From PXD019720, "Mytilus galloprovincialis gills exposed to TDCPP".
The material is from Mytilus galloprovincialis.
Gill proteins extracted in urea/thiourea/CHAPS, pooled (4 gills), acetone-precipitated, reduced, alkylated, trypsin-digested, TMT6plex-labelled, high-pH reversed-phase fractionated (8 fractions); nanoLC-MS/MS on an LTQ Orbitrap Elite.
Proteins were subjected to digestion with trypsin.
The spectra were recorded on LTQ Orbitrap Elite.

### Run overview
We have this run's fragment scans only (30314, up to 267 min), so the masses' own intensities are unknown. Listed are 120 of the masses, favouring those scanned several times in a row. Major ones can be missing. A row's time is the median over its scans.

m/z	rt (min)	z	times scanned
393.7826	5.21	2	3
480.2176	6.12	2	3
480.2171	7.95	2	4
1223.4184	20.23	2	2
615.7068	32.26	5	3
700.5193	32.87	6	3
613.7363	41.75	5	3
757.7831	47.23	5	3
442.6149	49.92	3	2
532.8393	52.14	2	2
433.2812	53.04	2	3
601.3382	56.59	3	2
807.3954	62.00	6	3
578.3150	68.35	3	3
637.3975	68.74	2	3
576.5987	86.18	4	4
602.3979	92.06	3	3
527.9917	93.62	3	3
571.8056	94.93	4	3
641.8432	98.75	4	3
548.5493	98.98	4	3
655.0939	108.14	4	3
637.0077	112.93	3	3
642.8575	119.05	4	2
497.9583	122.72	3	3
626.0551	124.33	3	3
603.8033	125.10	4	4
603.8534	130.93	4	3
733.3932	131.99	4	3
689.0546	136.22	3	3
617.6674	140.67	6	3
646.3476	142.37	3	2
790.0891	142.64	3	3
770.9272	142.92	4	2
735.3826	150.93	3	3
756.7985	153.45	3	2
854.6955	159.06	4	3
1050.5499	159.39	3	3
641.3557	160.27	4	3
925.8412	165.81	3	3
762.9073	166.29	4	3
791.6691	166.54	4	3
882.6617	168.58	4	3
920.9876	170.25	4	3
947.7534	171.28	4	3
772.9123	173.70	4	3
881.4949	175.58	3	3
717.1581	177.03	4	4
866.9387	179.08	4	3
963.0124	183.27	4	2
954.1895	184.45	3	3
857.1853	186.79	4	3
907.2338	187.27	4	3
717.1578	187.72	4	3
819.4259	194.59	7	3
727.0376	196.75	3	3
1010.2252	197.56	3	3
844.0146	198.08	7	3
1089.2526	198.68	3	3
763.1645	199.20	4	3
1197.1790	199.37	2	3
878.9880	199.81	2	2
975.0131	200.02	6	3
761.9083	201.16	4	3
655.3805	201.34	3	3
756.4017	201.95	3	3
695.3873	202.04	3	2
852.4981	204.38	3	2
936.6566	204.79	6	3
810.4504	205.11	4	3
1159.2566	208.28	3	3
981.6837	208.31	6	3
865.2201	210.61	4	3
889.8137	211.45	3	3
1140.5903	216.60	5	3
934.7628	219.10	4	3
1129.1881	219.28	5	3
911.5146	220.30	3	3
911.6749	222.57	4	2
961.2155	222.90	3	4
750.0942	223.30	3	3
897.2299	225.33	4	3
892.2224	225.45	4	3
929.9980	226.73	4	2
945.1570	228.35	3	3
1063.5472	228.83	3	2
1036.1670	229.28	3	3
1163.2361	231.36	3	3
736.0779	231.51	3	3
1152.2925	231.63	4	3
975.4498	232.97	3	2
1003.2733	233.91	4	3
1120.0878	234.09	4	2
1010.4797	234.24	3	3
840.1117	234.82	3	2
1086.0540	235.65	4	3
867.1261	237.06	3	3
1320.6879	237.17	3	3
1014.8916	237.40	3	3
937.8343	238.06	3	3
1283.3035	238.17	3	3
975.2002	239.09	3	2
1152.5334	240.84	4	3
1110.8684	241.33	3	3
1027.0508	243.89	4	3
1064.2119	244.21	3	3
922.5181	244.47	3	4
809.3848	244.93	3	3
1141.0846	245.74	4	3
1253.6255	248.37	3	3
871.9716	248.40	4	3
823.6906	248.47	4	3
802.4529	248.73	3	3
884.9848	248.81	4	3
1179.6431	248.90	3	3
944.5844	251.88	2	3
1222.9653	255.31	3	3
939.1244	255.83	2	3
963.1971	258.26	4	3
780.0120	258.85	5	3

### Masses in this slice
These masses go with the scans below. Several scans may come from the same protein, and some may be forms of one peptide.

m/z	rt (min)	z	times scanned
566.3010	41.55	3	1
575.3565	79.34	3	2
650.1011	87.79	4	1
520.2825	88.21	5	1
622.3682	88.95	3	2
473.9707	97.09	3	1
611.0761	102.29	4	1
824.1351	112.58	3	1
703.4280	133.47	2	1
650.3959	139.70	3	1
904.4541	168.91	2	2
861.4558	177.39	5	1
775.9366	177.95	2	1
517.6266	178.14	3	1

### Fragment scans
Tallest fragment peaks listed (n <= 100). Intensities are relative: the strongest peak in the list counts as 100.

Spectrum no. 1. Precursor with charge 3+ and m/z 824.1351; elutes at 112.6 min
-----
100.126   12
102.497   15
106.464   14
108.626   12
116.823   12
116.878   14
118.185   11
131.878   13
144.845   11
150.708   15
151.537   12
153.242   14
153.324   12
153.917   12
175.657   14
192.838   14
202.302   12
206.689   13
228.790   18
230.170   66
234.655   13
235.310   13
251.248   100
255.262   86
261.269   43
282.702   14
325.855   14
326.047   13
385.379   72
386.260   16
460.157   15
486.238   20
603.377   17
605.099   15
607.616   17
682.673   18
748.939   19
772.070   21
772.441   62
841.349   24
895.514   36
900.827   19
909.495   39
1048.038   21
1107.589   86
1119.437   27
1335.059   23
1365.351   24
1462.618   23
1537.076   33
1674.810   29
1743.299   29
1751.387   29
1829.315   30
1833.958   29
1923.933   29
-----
Assignments:
mz,ion
230.170,intact tag
772.441,b5
895.514,y6
909.495,b6
1107.589,y8
Best candidate: (tmt)-VDTINHPK(tmt)PDFGDISK(tmt) - 90%

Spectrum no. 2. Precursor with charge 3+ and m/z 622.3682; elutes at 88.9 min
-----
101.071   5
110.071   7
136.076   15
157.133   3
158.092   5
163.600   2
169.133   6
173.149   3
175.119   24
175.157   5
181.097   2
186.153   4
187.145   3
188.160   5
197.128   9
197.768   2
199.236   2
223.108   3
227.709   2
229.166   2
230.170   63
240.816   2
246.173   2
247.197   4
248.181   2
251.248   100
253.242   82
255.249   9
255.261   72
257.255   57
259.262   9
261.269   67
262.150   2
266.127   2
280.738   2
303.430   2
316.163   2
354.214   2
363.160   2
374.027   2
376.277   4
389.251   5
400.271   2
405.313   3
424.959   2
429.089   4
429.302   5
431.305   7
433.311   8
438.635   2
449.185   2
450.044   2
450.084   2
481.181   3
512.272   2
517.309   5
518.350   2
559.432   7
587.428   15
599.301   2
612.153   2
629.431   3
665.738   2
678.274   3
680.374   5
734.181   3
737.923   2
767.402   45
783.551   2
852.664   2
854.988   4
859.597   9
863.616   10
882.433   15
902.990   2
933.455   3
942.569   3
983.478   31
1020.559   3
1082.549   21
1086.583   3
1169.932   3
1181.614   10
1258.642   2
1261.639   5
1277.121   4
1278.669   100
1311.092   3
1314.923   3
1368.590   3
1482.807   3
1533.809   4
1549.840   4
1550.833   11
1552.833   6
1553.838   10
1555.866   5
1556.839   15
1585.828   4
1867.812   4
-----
Assignments:
mz,ion
101.071,imm Q
136.076,imm Y
158.092,y1-NH3
175.119,y1
230.170,intact tag
389.251,y3
512.272,int PVVTD
517.309,y4
559.432,a1
587.428,b1
599.301,int PVVTDS
680.374,y5
767.402,y6
783.551,b3
882.433,y7
983.478,y8
1082.549,y9
1181.614,y10
1261.639,y11-NH3
1278.669,y11
Best candidate: (tmt)-K(tmt)PVVTDSYQTLR - 99%

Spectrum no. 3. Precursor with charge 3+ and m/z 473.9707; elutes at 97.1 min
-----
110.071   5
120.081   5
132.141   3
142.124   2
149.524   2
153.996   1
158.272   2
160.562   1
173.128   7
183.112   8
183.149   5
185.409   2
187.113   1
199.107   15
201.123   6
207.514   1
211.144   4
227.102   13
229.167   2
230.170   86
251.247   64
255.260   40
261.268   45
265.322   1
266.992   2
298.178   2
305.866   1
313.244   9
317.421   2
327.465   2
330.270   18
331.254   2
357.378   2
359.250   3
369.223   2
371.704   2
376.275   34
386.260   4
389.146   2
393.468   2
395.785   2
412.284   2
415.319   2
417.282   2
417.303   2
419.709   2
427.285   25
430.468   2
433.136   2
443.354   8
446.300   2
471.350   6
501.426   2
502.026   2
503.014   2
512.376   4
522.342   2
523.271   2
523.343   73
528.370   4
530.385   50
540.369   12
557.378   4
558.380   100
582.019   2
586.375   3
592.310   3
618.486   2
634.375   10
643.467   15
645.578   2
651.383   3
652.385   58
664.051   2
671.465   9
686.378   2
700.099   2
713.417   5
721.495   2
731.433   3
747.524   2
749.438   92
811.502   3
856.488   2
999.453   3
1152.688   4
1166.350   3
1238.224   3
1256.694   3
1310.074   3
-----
Assignments:
mz,ion
120.081,imm F
173.128,a2
183.112,b2-H2O
183.149,int LP-CO
199.107,int PE-CO
201.123,b2
211.144,int LP
227.102,int PE
230.170,intact tag
359.250,y1-NH3
376.275,y1
443.354,int K(tmt)L-CO
471.350,int K(tmt)L
523.343,y2
530.385,a3
540.369,b3-H2O
558.380,b3
634.375,y3-H2O
643.467,a4
652.385,y3
671.465,b4
731.433,y4-H2O
749.438,y4
Best candidate: LSK(tmt)LPEFK(tmt) - 99%

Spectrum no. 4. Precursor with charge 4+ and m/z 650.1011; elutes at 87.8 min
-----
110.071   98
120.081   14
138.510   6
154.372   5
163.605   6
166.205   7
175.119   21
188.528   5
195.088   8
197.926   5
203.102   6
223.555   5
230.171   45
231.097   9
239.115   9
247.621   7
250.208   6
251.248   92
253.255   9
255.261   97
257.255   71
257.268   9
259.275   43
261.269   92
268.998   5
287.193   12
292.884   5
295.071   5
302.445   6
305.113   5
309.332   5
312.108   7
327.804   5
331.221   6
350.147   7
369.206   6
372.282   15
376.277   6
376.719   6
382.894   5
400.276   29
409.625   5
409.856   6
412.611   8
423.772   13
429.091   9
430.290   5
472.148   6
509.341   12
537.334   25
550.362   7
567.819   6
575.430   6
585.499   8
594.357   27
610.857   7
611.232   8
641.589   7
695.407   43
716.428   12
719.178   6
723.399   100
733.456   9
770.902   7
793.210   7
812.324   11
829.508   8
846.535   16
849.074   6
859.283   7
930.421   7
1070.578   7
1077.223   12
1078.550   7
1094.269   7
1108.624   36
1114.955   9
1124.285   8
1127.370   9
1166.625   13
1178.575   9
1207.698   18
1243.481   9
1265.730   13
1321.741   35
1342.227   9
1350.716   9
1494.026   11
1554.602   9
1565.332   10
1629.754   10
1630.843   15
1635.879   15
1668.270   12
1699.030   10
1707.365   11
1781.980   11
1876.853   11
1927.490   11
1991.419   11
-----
Assignments:
mz,ion
110.071,imm H
120.081,imm F
175.119,y1
230.171,intact tag
287.193,b1
372.282,a2
400.276,b2
423.772,y5++
509.341,a3
537.334,b3
594.357,b4
695.407,a5
716.428,y4-NH3
723.399,b5
733.456,y4
829.508,y5-NH3
846.535,y5
1108.624,y7
1207.698,y8
1321.741,y10
Best candidate: (tmt)-GIHGEHTESVGGVFDISNK(tmt)R - 99%

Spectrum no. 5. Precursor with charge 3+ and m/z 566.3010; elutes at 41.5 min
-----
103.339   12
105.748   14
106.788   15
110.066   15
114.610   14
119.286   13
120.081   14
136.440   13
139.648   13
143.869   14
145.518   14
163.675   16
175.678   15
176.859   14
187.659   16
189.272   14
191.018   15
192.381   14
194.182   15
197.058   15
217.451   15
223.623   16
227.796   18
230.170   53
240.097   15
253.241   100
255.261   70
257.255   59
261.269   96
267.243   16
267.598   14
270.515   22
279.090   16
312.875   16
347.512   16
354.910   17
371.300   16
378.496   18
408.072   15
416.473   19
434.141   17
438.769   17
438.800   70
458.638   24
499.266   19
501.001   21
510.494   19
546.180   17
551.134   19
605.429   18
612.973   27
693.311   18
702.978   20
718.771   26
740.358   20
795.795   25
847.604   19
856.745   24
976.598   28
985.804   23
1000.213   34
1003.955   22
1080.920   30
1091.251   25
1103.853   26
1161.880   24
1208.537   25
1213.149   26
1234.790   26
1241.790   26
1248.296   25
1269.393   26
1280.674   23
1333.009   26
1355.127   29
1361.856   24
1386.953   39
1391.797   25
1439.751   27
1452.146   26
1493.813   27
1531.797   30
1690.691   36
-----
Assignments: no ion series assigned
Best candidate: no peptide assigned

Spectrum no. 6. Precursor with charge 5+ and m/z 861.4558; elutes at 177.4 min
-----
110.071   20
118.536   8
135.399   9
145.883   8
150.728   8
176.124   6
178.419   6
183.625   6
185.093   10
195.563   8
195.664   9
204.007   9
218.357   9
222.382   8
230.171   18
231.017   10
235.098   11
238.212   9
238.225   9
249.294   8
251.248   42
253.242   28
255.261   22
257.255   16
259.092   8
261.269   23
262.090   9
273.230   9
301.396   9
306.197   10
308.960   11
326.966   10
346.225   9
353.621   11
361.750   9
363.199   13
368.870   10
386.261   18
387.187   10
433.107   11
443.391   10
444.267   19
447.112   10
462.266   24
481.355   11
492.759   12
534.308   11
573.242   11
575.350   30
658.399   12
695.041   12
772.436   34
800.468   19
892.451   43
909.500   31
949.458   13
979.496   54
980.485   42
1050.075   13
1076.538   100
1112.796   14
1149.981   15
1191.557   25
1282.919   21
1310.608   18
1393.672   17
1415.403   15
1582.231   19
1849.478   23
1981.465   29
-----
Assignments:
mz,ion
110.071,imm H
230.171,intact tag
363.199,y3
444.267,b2
462.266,y4
575.350,y5
658.399,b4
772.436,b5
892.451,y8
909.500,b6
979.496,y9
1076.538,y10
1191.557,y11
Best candidate: (tmt)-VDTINHPK(tmt)PDFGDISK(tmt)LDFGDIDPSGEMIVSTR - 90%

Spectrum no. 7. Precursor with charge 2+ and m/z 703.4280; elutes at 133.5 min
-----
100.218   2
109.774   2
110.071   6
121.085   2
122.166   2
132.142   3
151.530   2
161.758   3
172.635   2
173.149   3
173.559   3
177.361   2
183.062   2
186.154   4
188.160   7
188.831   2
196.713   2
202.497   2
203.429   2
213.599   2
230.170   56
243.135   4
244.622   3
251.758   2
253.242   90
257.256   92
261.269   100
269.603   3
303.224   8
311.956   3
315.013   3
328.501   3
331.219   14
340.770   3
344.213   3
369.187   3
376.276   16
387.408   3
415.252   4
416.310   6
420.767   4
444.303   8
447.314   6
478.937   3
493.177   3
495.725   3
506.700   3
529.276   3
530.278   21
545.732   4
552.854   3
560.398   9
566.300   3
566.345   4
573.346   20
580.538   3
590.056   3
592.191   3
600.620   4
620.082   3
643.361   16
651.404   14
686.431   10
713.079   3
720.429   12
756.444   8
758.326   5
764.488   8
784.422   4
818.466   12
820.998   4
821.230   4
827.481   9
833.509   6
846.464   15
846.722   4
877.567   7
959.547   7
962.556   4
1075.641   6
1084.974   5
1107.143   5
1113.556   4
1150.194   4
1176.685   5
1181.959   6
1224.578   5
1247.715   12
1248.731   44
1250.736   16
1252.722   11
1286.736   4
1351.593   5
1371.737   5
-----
Assignments:
mz,ion
230.170,intact tag
303.224,a1
331.219,b1
376.276,y1
416.310,a2
444.303,b2
447.314,y2
560.398,y3
573.346,b3
686.431,b4
720.429,y4
818.466,a5
833.509,y5
846.464,b5
959.547,b6
962.556,y6
1075.641,y7
Best candidate: (tmt)-TLELC(cam)IAK(tmt) - 99%

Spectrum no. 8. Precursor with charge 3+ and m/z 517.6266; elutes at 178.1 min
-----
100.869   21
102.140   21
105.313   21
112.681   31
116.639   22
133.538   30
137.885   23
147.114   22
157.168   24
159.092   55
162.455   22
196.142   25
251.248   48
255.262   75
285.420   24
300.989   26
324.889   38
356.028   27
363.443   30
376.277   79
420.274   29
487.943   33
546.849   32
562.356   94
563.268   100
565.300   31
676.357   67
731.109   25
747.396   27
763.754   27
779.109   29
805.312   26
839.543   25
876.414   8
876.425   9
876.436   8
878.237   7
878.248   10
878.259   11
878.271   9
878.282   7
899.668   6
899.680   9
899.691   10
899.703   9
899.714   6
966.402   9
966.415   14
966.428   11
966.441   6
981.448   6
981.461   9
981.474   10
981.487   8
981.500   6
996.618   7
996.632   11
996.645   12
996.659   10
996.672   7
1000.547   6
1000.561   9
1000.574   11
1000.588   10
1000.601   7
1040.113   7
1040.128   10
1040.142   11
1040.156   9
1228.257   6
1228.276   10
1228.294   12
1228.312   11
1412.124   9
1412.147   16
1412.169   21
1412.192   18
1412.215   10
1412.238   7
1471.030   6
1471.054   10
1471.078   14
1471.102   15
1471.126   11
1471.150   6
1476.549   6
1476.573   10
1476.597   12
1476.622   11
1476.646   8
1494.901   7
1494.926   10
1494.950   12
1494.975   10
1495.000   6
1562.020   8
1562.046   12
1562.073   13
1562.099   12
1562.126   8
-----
Assignments:
mz,ion
159.092,imm W
376.277,y1
562.356,y2
563.268,b3
676.357,b4
747.396,b5
876.436,b6
Best candidate: (tmt)-MSDLAELWK(tmt) - 99%

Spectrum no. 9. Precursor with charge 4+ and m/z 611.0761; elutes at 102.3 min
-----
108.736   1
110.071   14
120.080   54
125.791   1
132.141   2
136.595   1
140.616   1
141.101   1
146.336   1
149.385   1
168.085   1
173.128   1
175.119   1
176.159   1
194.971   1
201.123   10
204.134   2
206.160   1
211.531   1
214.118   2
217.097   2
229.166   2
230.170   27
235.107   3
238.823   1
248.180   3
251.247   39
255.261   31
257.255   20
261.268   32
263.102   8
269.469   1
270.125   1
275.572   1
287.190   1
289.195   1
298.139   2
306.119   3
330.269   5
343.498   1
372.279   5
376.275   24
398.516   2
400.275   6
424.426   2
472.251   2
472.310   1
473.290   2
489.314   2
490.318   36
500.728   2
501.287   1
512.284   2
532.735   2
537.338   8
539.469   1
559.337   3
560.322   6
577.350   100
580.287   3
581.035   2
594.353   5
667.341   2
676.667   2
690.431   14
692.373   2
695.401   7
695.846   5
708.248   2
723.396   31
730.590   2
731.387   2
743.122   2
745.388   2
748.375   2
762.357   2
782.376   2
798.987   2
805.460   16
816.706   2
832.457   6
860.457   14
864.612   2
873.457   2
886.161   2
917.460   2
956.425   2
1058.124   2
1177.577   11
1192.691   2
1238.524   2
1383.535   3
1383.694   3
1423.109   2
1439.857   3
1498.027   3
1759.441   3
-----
Relative to scan 4, this peptide measures about 156.10 Da lighter. Shared peaks include scan 4's b1, b2, b3, b4 and b5. Shifted by that mass: scan 4's y4 to 577.350 (y3 here), y5 to 690.431 (y4 here).
Assignments:
mz,ion
110.071,imm H
120.080,imm F
173.128,int IS-CO
201.123,int IS
214.118,int VGG
230.170,intact tag
235.107,int FD-CO
263.102,int FD
287.190,b1
372.279,a2
376.275,y1
400.275,b2
472.251,b7-H2O++
472.310,y2-H2O
473.290,y2-NH3
490.318,y2
537.338,b3
559.337,y3-H2O
560.322,y3-NH3
577.350,y3
580.287,b9-H2O++
594.353,b4
667.341,b11++
690.431,y4
695.401,a5
695.846,b12++
723.396,b5
745.388,b13++
805.460,y5
832.457,a6
860.457,b6
1177.577,b9
Best candidate: (tmt)-GIHGEHTESVGGVFDISNK(tmt) - 99%

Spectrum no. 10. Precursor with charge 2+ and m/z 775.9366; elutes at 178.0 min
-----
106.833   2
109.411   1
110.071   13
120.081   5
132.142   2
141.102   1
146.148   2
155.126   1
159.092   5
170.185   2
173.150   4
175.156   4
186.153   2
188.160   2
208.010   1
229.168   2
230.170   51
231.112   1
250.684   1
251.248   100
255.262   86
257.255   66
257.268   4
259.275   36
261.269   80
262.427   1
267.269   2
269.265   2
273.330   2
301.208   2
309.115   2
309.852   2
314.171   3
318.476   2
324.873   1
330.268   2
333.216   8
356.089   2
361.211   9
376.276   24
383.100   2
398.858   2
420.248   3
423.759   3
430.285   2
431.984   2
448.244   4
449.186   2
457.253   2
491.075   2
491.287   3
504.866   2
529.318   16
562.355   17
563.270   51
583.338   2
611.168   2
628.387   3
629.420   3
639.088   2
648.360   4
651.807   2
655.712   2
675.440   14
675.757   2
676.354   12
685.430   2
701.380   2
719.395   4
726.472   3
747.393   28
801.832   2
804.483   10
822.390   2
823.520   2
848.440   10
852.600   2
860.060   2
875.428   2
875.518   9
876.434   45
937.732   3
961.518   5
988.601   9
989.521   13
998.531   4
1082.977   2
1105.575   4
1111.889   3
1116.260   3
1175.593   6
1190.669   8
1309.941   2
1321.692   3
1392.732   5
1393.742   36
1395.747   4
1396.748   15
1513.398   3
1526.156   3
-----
Same neutral mass as scan 8, at another charge and at about the same time. Shared peaks include scan 8's b3, b4, b5, b6, y1 and y2.
Assignments:
mz,ion
159.092,imm W
230.170,intact tag
314.171,int LAE
333.216,a1
361.211,b1
376.276,y1
420.248,a2
448.244,b2
562.355,y2
563.270,b3
648.360,a4
675.440,y3
676.354,b4
719.395,a5
747.393,b5
804.483,y4
848.440,a6
875.518,y5
876.434,b6
961.518,a7
988.601,y6
989.521,b7
1175.593,b8
1190.669,y8
Best candidate: (tmt)-MSDLAELWK(tmt) - 99%

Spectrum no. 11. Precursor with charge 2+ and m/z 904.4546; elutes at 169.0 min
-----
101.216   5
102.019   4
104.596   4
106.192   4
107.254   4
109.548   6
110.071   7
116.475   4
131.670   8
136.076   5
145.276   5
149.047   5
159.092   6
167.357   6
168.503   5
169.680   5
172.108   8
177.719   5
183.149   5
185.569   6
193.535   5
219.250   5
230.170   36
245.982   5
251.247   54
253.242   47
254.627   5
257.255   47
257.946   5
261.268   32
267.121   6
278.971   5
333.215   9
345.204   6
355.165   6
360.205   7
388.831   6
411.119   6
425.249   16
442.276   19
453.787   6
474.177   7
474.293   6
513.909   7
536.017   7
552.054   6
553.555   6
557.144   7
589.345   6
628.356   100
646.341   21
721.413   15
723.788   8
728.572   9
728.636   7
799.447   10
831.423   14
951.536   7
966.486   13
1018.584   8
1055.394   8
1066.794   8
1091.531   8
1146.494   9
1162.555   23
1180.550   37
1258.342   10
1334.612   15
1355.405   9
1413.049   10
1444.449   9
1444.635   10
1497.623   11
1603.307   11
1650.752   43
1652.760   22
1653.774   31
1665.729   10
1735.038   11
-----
Assignments:
mz,ion
136.076,imm Y
159.092,imm W
230.170,intact tag
333.215,a1
425.249,y4-NH3
442.276,y4
474.293,b2
628.356,y5
646.341,b4
831.423,b7
1091.531,y10
1162.555,y11
1180.550,b10
1334.612,y13
Best candidate: (tmt)-MLGDAGGYADWPIGR - 90%

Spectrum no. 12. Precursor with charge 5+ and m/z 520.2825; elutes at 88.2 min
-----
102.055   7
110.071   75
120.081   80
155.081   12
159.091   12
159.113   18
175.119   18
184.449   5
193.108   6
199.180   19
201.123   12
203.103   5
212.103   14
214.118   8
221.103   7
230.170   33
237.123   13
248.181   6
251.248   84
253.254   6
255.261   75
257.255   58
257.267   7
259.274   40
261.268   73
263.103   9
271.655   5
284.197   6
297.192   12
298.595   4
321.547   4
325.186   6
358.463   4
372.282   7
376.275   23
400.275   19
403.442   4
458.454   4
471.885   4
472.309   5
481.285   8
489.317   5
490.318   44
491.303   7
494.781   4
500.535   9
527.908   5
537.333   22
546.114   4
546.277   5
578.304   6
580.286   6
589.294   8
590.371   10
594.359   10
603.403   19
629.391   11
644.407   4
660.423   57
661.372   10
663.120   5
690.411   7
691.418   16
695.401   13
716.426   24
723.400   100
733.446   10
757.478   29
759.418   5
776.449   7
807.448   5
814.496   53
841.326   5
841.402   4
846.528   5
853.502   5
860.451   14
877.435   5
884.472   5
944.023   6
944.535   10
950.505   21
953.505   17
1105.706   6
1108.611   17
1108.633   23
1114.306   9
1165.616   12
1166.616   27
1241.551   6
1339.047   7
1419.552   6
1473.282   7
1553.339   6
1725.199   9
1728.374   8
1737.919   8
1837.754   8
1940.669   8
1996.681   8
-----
Same neutral mass as scan 4, at another charge and at about the same time. The peaks in common include scan 4's b2, b3, b4, b5, y1, y4, y5 and y7.
Assignments:
mz,ion
102.055,imm E
110.071,imm H
120.081,imm F
175.119,y1
214.118,int VGG
230.170,intact tag
372.282,a2
400.275,b2
481.285,y6++
537.333,b3
546.277,b14+++
580.286,b9-H2O++
589.294,b9++
594.359,b4
629.391,y3-NH3
661.372,y10++
695.401,a5
716.426,y4-NH3
723.400,b5
733.446,y4
846.528,y5
860.451,b6
944.535,y6-NH3
1108.633,y7
1737.919,y14
Best candidate: (tmt)-GIHGEHTESVGGVFDISNK(tmt)R - 99%

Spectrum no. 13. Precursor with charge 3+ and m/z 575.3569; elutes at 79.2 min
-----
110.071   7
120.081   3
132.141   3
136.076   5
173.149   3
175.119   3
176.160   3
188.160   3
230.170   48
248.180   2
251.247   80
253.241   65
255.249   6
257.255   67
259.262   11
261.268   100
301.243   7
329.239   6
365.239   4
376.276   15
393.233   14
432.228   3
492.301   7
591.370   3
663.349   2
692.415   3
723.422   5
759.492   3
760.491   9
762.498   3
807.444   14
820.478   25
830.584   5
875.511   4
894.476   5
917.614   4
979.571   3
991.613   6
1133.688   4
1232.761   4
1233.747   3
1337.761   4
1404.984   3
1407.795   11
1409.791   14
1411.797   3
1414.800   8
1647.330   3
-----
Assignments:
mz,ion
136.076,imm Y
230.170,intact tag
365.239,a1
376.276,y1
393.233,b1
492.301,b2
591.370,b3
692.415,b4
807.444,b5
830.584,y3
894.476,b6
917.614,y4
1133.688,y6
1232.761,y7
Best candidate: (tmt)-YVVTDSPK(tmt)K(tmt) - 90%

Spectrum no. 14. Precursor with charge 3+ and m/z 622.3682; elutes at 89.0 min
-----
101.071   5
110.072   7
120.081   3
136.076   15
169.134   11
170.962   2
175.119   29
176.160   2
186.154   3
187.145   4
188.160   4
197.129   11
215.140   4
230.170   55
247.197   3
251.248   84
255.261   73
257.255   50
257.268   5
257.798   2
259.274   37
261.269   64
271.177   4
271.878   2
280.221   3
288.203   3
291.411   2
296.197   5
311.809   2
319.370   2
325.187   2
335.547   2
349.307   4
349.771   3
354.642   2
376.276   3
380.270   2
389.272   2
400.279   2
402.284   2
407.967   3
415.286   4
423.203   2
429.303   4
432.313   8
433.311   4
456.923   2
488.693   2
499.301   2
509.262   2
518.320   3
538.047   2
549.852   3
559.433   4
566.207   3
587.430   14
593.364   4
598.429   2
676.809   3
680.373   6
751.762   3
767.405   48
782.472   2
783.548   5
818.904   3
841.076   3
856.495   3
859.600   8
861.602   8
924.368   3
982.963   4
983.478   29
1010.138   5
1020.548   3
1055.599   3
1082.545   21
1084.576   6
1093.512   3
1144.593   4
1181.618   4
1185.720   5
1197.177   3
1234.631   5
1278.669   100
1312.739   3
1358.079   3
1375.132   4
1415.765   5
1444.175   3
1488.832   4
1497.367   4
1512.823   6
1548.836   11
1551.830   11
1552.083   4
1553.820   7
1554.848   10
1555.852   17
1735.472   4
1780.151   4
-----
The same precursor as scan 2 and at about the same time. The peaks in common include scan 2's b3, y1, y5, y6, y8, y9, y10 and y11.
Assignments:
mz,ion
101.071,imm Q
136.076,imm Y
175.119,y1
230.170,intact tag
271.177,y2-NH3
288.203,y2
296.197,int PVV
499.301,y4-H2O
549.852,b6++
559.433,a1
587.430,b1
593.364,b7++
680.373,y5
767.405,y6
783.548,b3
983.478,y8
1082.545,y9
1181.618,y10
1185.720,b7
1278.669,y11
Best candidate: (tmt)-K(tmt)PVVTDSYQTLR - 99%

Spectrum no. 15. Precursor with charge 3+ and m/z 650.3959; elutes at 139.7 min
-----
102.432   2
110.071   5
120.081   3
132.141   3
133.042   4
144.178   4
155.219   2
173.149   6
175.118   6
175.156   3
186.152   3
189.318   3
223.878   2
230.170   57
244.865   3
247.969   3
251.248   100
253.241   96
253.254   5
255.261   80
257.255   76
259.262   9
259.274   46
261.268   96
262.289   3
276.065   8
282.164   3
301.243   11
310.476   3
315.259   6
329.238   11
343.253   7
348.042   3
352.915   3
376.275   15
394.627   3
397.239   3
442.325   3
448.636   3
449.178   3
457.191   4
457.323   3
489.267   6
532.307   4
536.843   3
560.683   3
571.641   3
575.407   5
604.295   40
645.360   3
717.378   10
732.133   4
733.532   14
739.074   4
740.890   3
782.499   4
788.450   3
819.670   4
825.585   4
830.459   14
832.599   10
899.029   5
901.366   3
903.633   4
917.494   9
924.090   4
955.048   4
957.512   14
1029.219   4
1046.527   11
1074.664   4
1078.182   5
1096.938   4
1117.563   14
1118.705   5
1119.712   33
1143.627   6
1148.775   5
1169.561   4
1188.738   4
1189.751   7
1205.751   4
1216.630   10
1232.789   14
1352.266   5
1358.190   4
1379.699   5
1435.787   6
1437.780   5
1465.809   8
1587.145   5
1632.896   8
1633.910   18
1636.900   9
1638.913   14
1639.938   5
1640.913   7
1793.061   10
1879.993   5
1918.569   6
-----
Assignments:
mz,ion
133.042,imm C(cam)
230.170,intact tag
301.243,a1
329.238,b1
376.275,y1
489.267,b2
604.295,b3
717.378,b4
733.532,y2
830.459,b5
832.599,y3
903.633,y4
917.494,b6
1046.527,b7
1117.563,b8
1119.712,y6
1216.630,b9
1232.789,y7
Best candidate: (tmt)-VC(cam)DILSEAVK(tmt)K(tmt) - 99%

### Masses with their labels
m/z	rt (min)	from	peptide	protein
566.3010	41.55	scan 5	unlabelled	-
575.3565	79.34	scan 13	(tmt)-YVVTDSPK(tmt)K(tmt)	Tripeptidyl-peptidase 2 (A0A8B6H8W7)
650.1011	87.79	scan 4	(tmt)-GIHGEHTESVGGVFDISNK(tmt)R	Creatine kinase (A0A8B6G3F1)
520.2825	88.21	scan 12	(tmt)-GIHGEHTESVGGVFDISNK(tmt)R	Creatine kinase (A0A8B6G3F1)
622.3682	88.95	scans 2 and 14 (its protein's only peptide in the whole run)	(tmt)-K(tmt)PVVTDSYQTLR	Uncharacterized protein (A0A8B6FAB5) (rests on one peptide)
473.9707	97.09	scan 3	LSK(tmt)LPEFK(tmt)	Creatine kinase (A0A8B6G3F1)
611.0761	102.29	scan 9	(tmt)-GIHGEHTESVGGVFDISNK(tmt)	Creatine kinase (A0A8B6G3F1)
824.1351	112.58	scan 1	(tmt)-VDTINHPK(tmt)PDFGDISK(tmt)	Creatine kinase (A0A8B6G3F1)
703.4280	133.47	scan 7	(tmt)-TLELC(cam)IAK(tmt)	Tripeptidyl-peptidase 2 (A0A8B6H8W7)
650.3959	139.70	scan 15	(tmt)-VC(cam)DILSEAVK(tmt)K(tmt)	Tripeptidyl-peptidase 2 (A0A8B6H8W7)
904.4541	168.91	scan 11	(tmt)-MLGDAGGYADWPIGR	Creatine kinase (A0A8B6G3F1)
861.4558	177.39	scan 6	(tmt)-VDTINHPK(tmt)PDFGDISK(tmt)LDFGDIDPSGEMIVSTR	Creatine kinase (A0A8B6G3F1)
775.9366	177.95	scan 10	(tmt)-MSDLAELWK(tmt)	Creatine kinase (A0A8B6G3F1)
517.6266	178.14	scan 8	(tmt)-MSDLAELWK(tmt)	Creatine kinase (A0A8B6G3F1)

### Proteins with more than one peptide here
- Scans 1, 3, 4, 6, 8, 9, 10, 11 and 12: 7 peptides of Creatine kinase (MGAL_10B039074, A0A8B6G3F1). These scans cover residues 1-9, 89-121, 191-205, 287-294 and 306-325 of its 341 residues.
- Scans 7, 13 and 15: 3 peptides of Tripeptidyl-peptidase 2 (MGAL_10B047648, A0A8B6H8W7). These scans cover residues 340-350, 734-741 and 1010-1018 of its 1266 residues.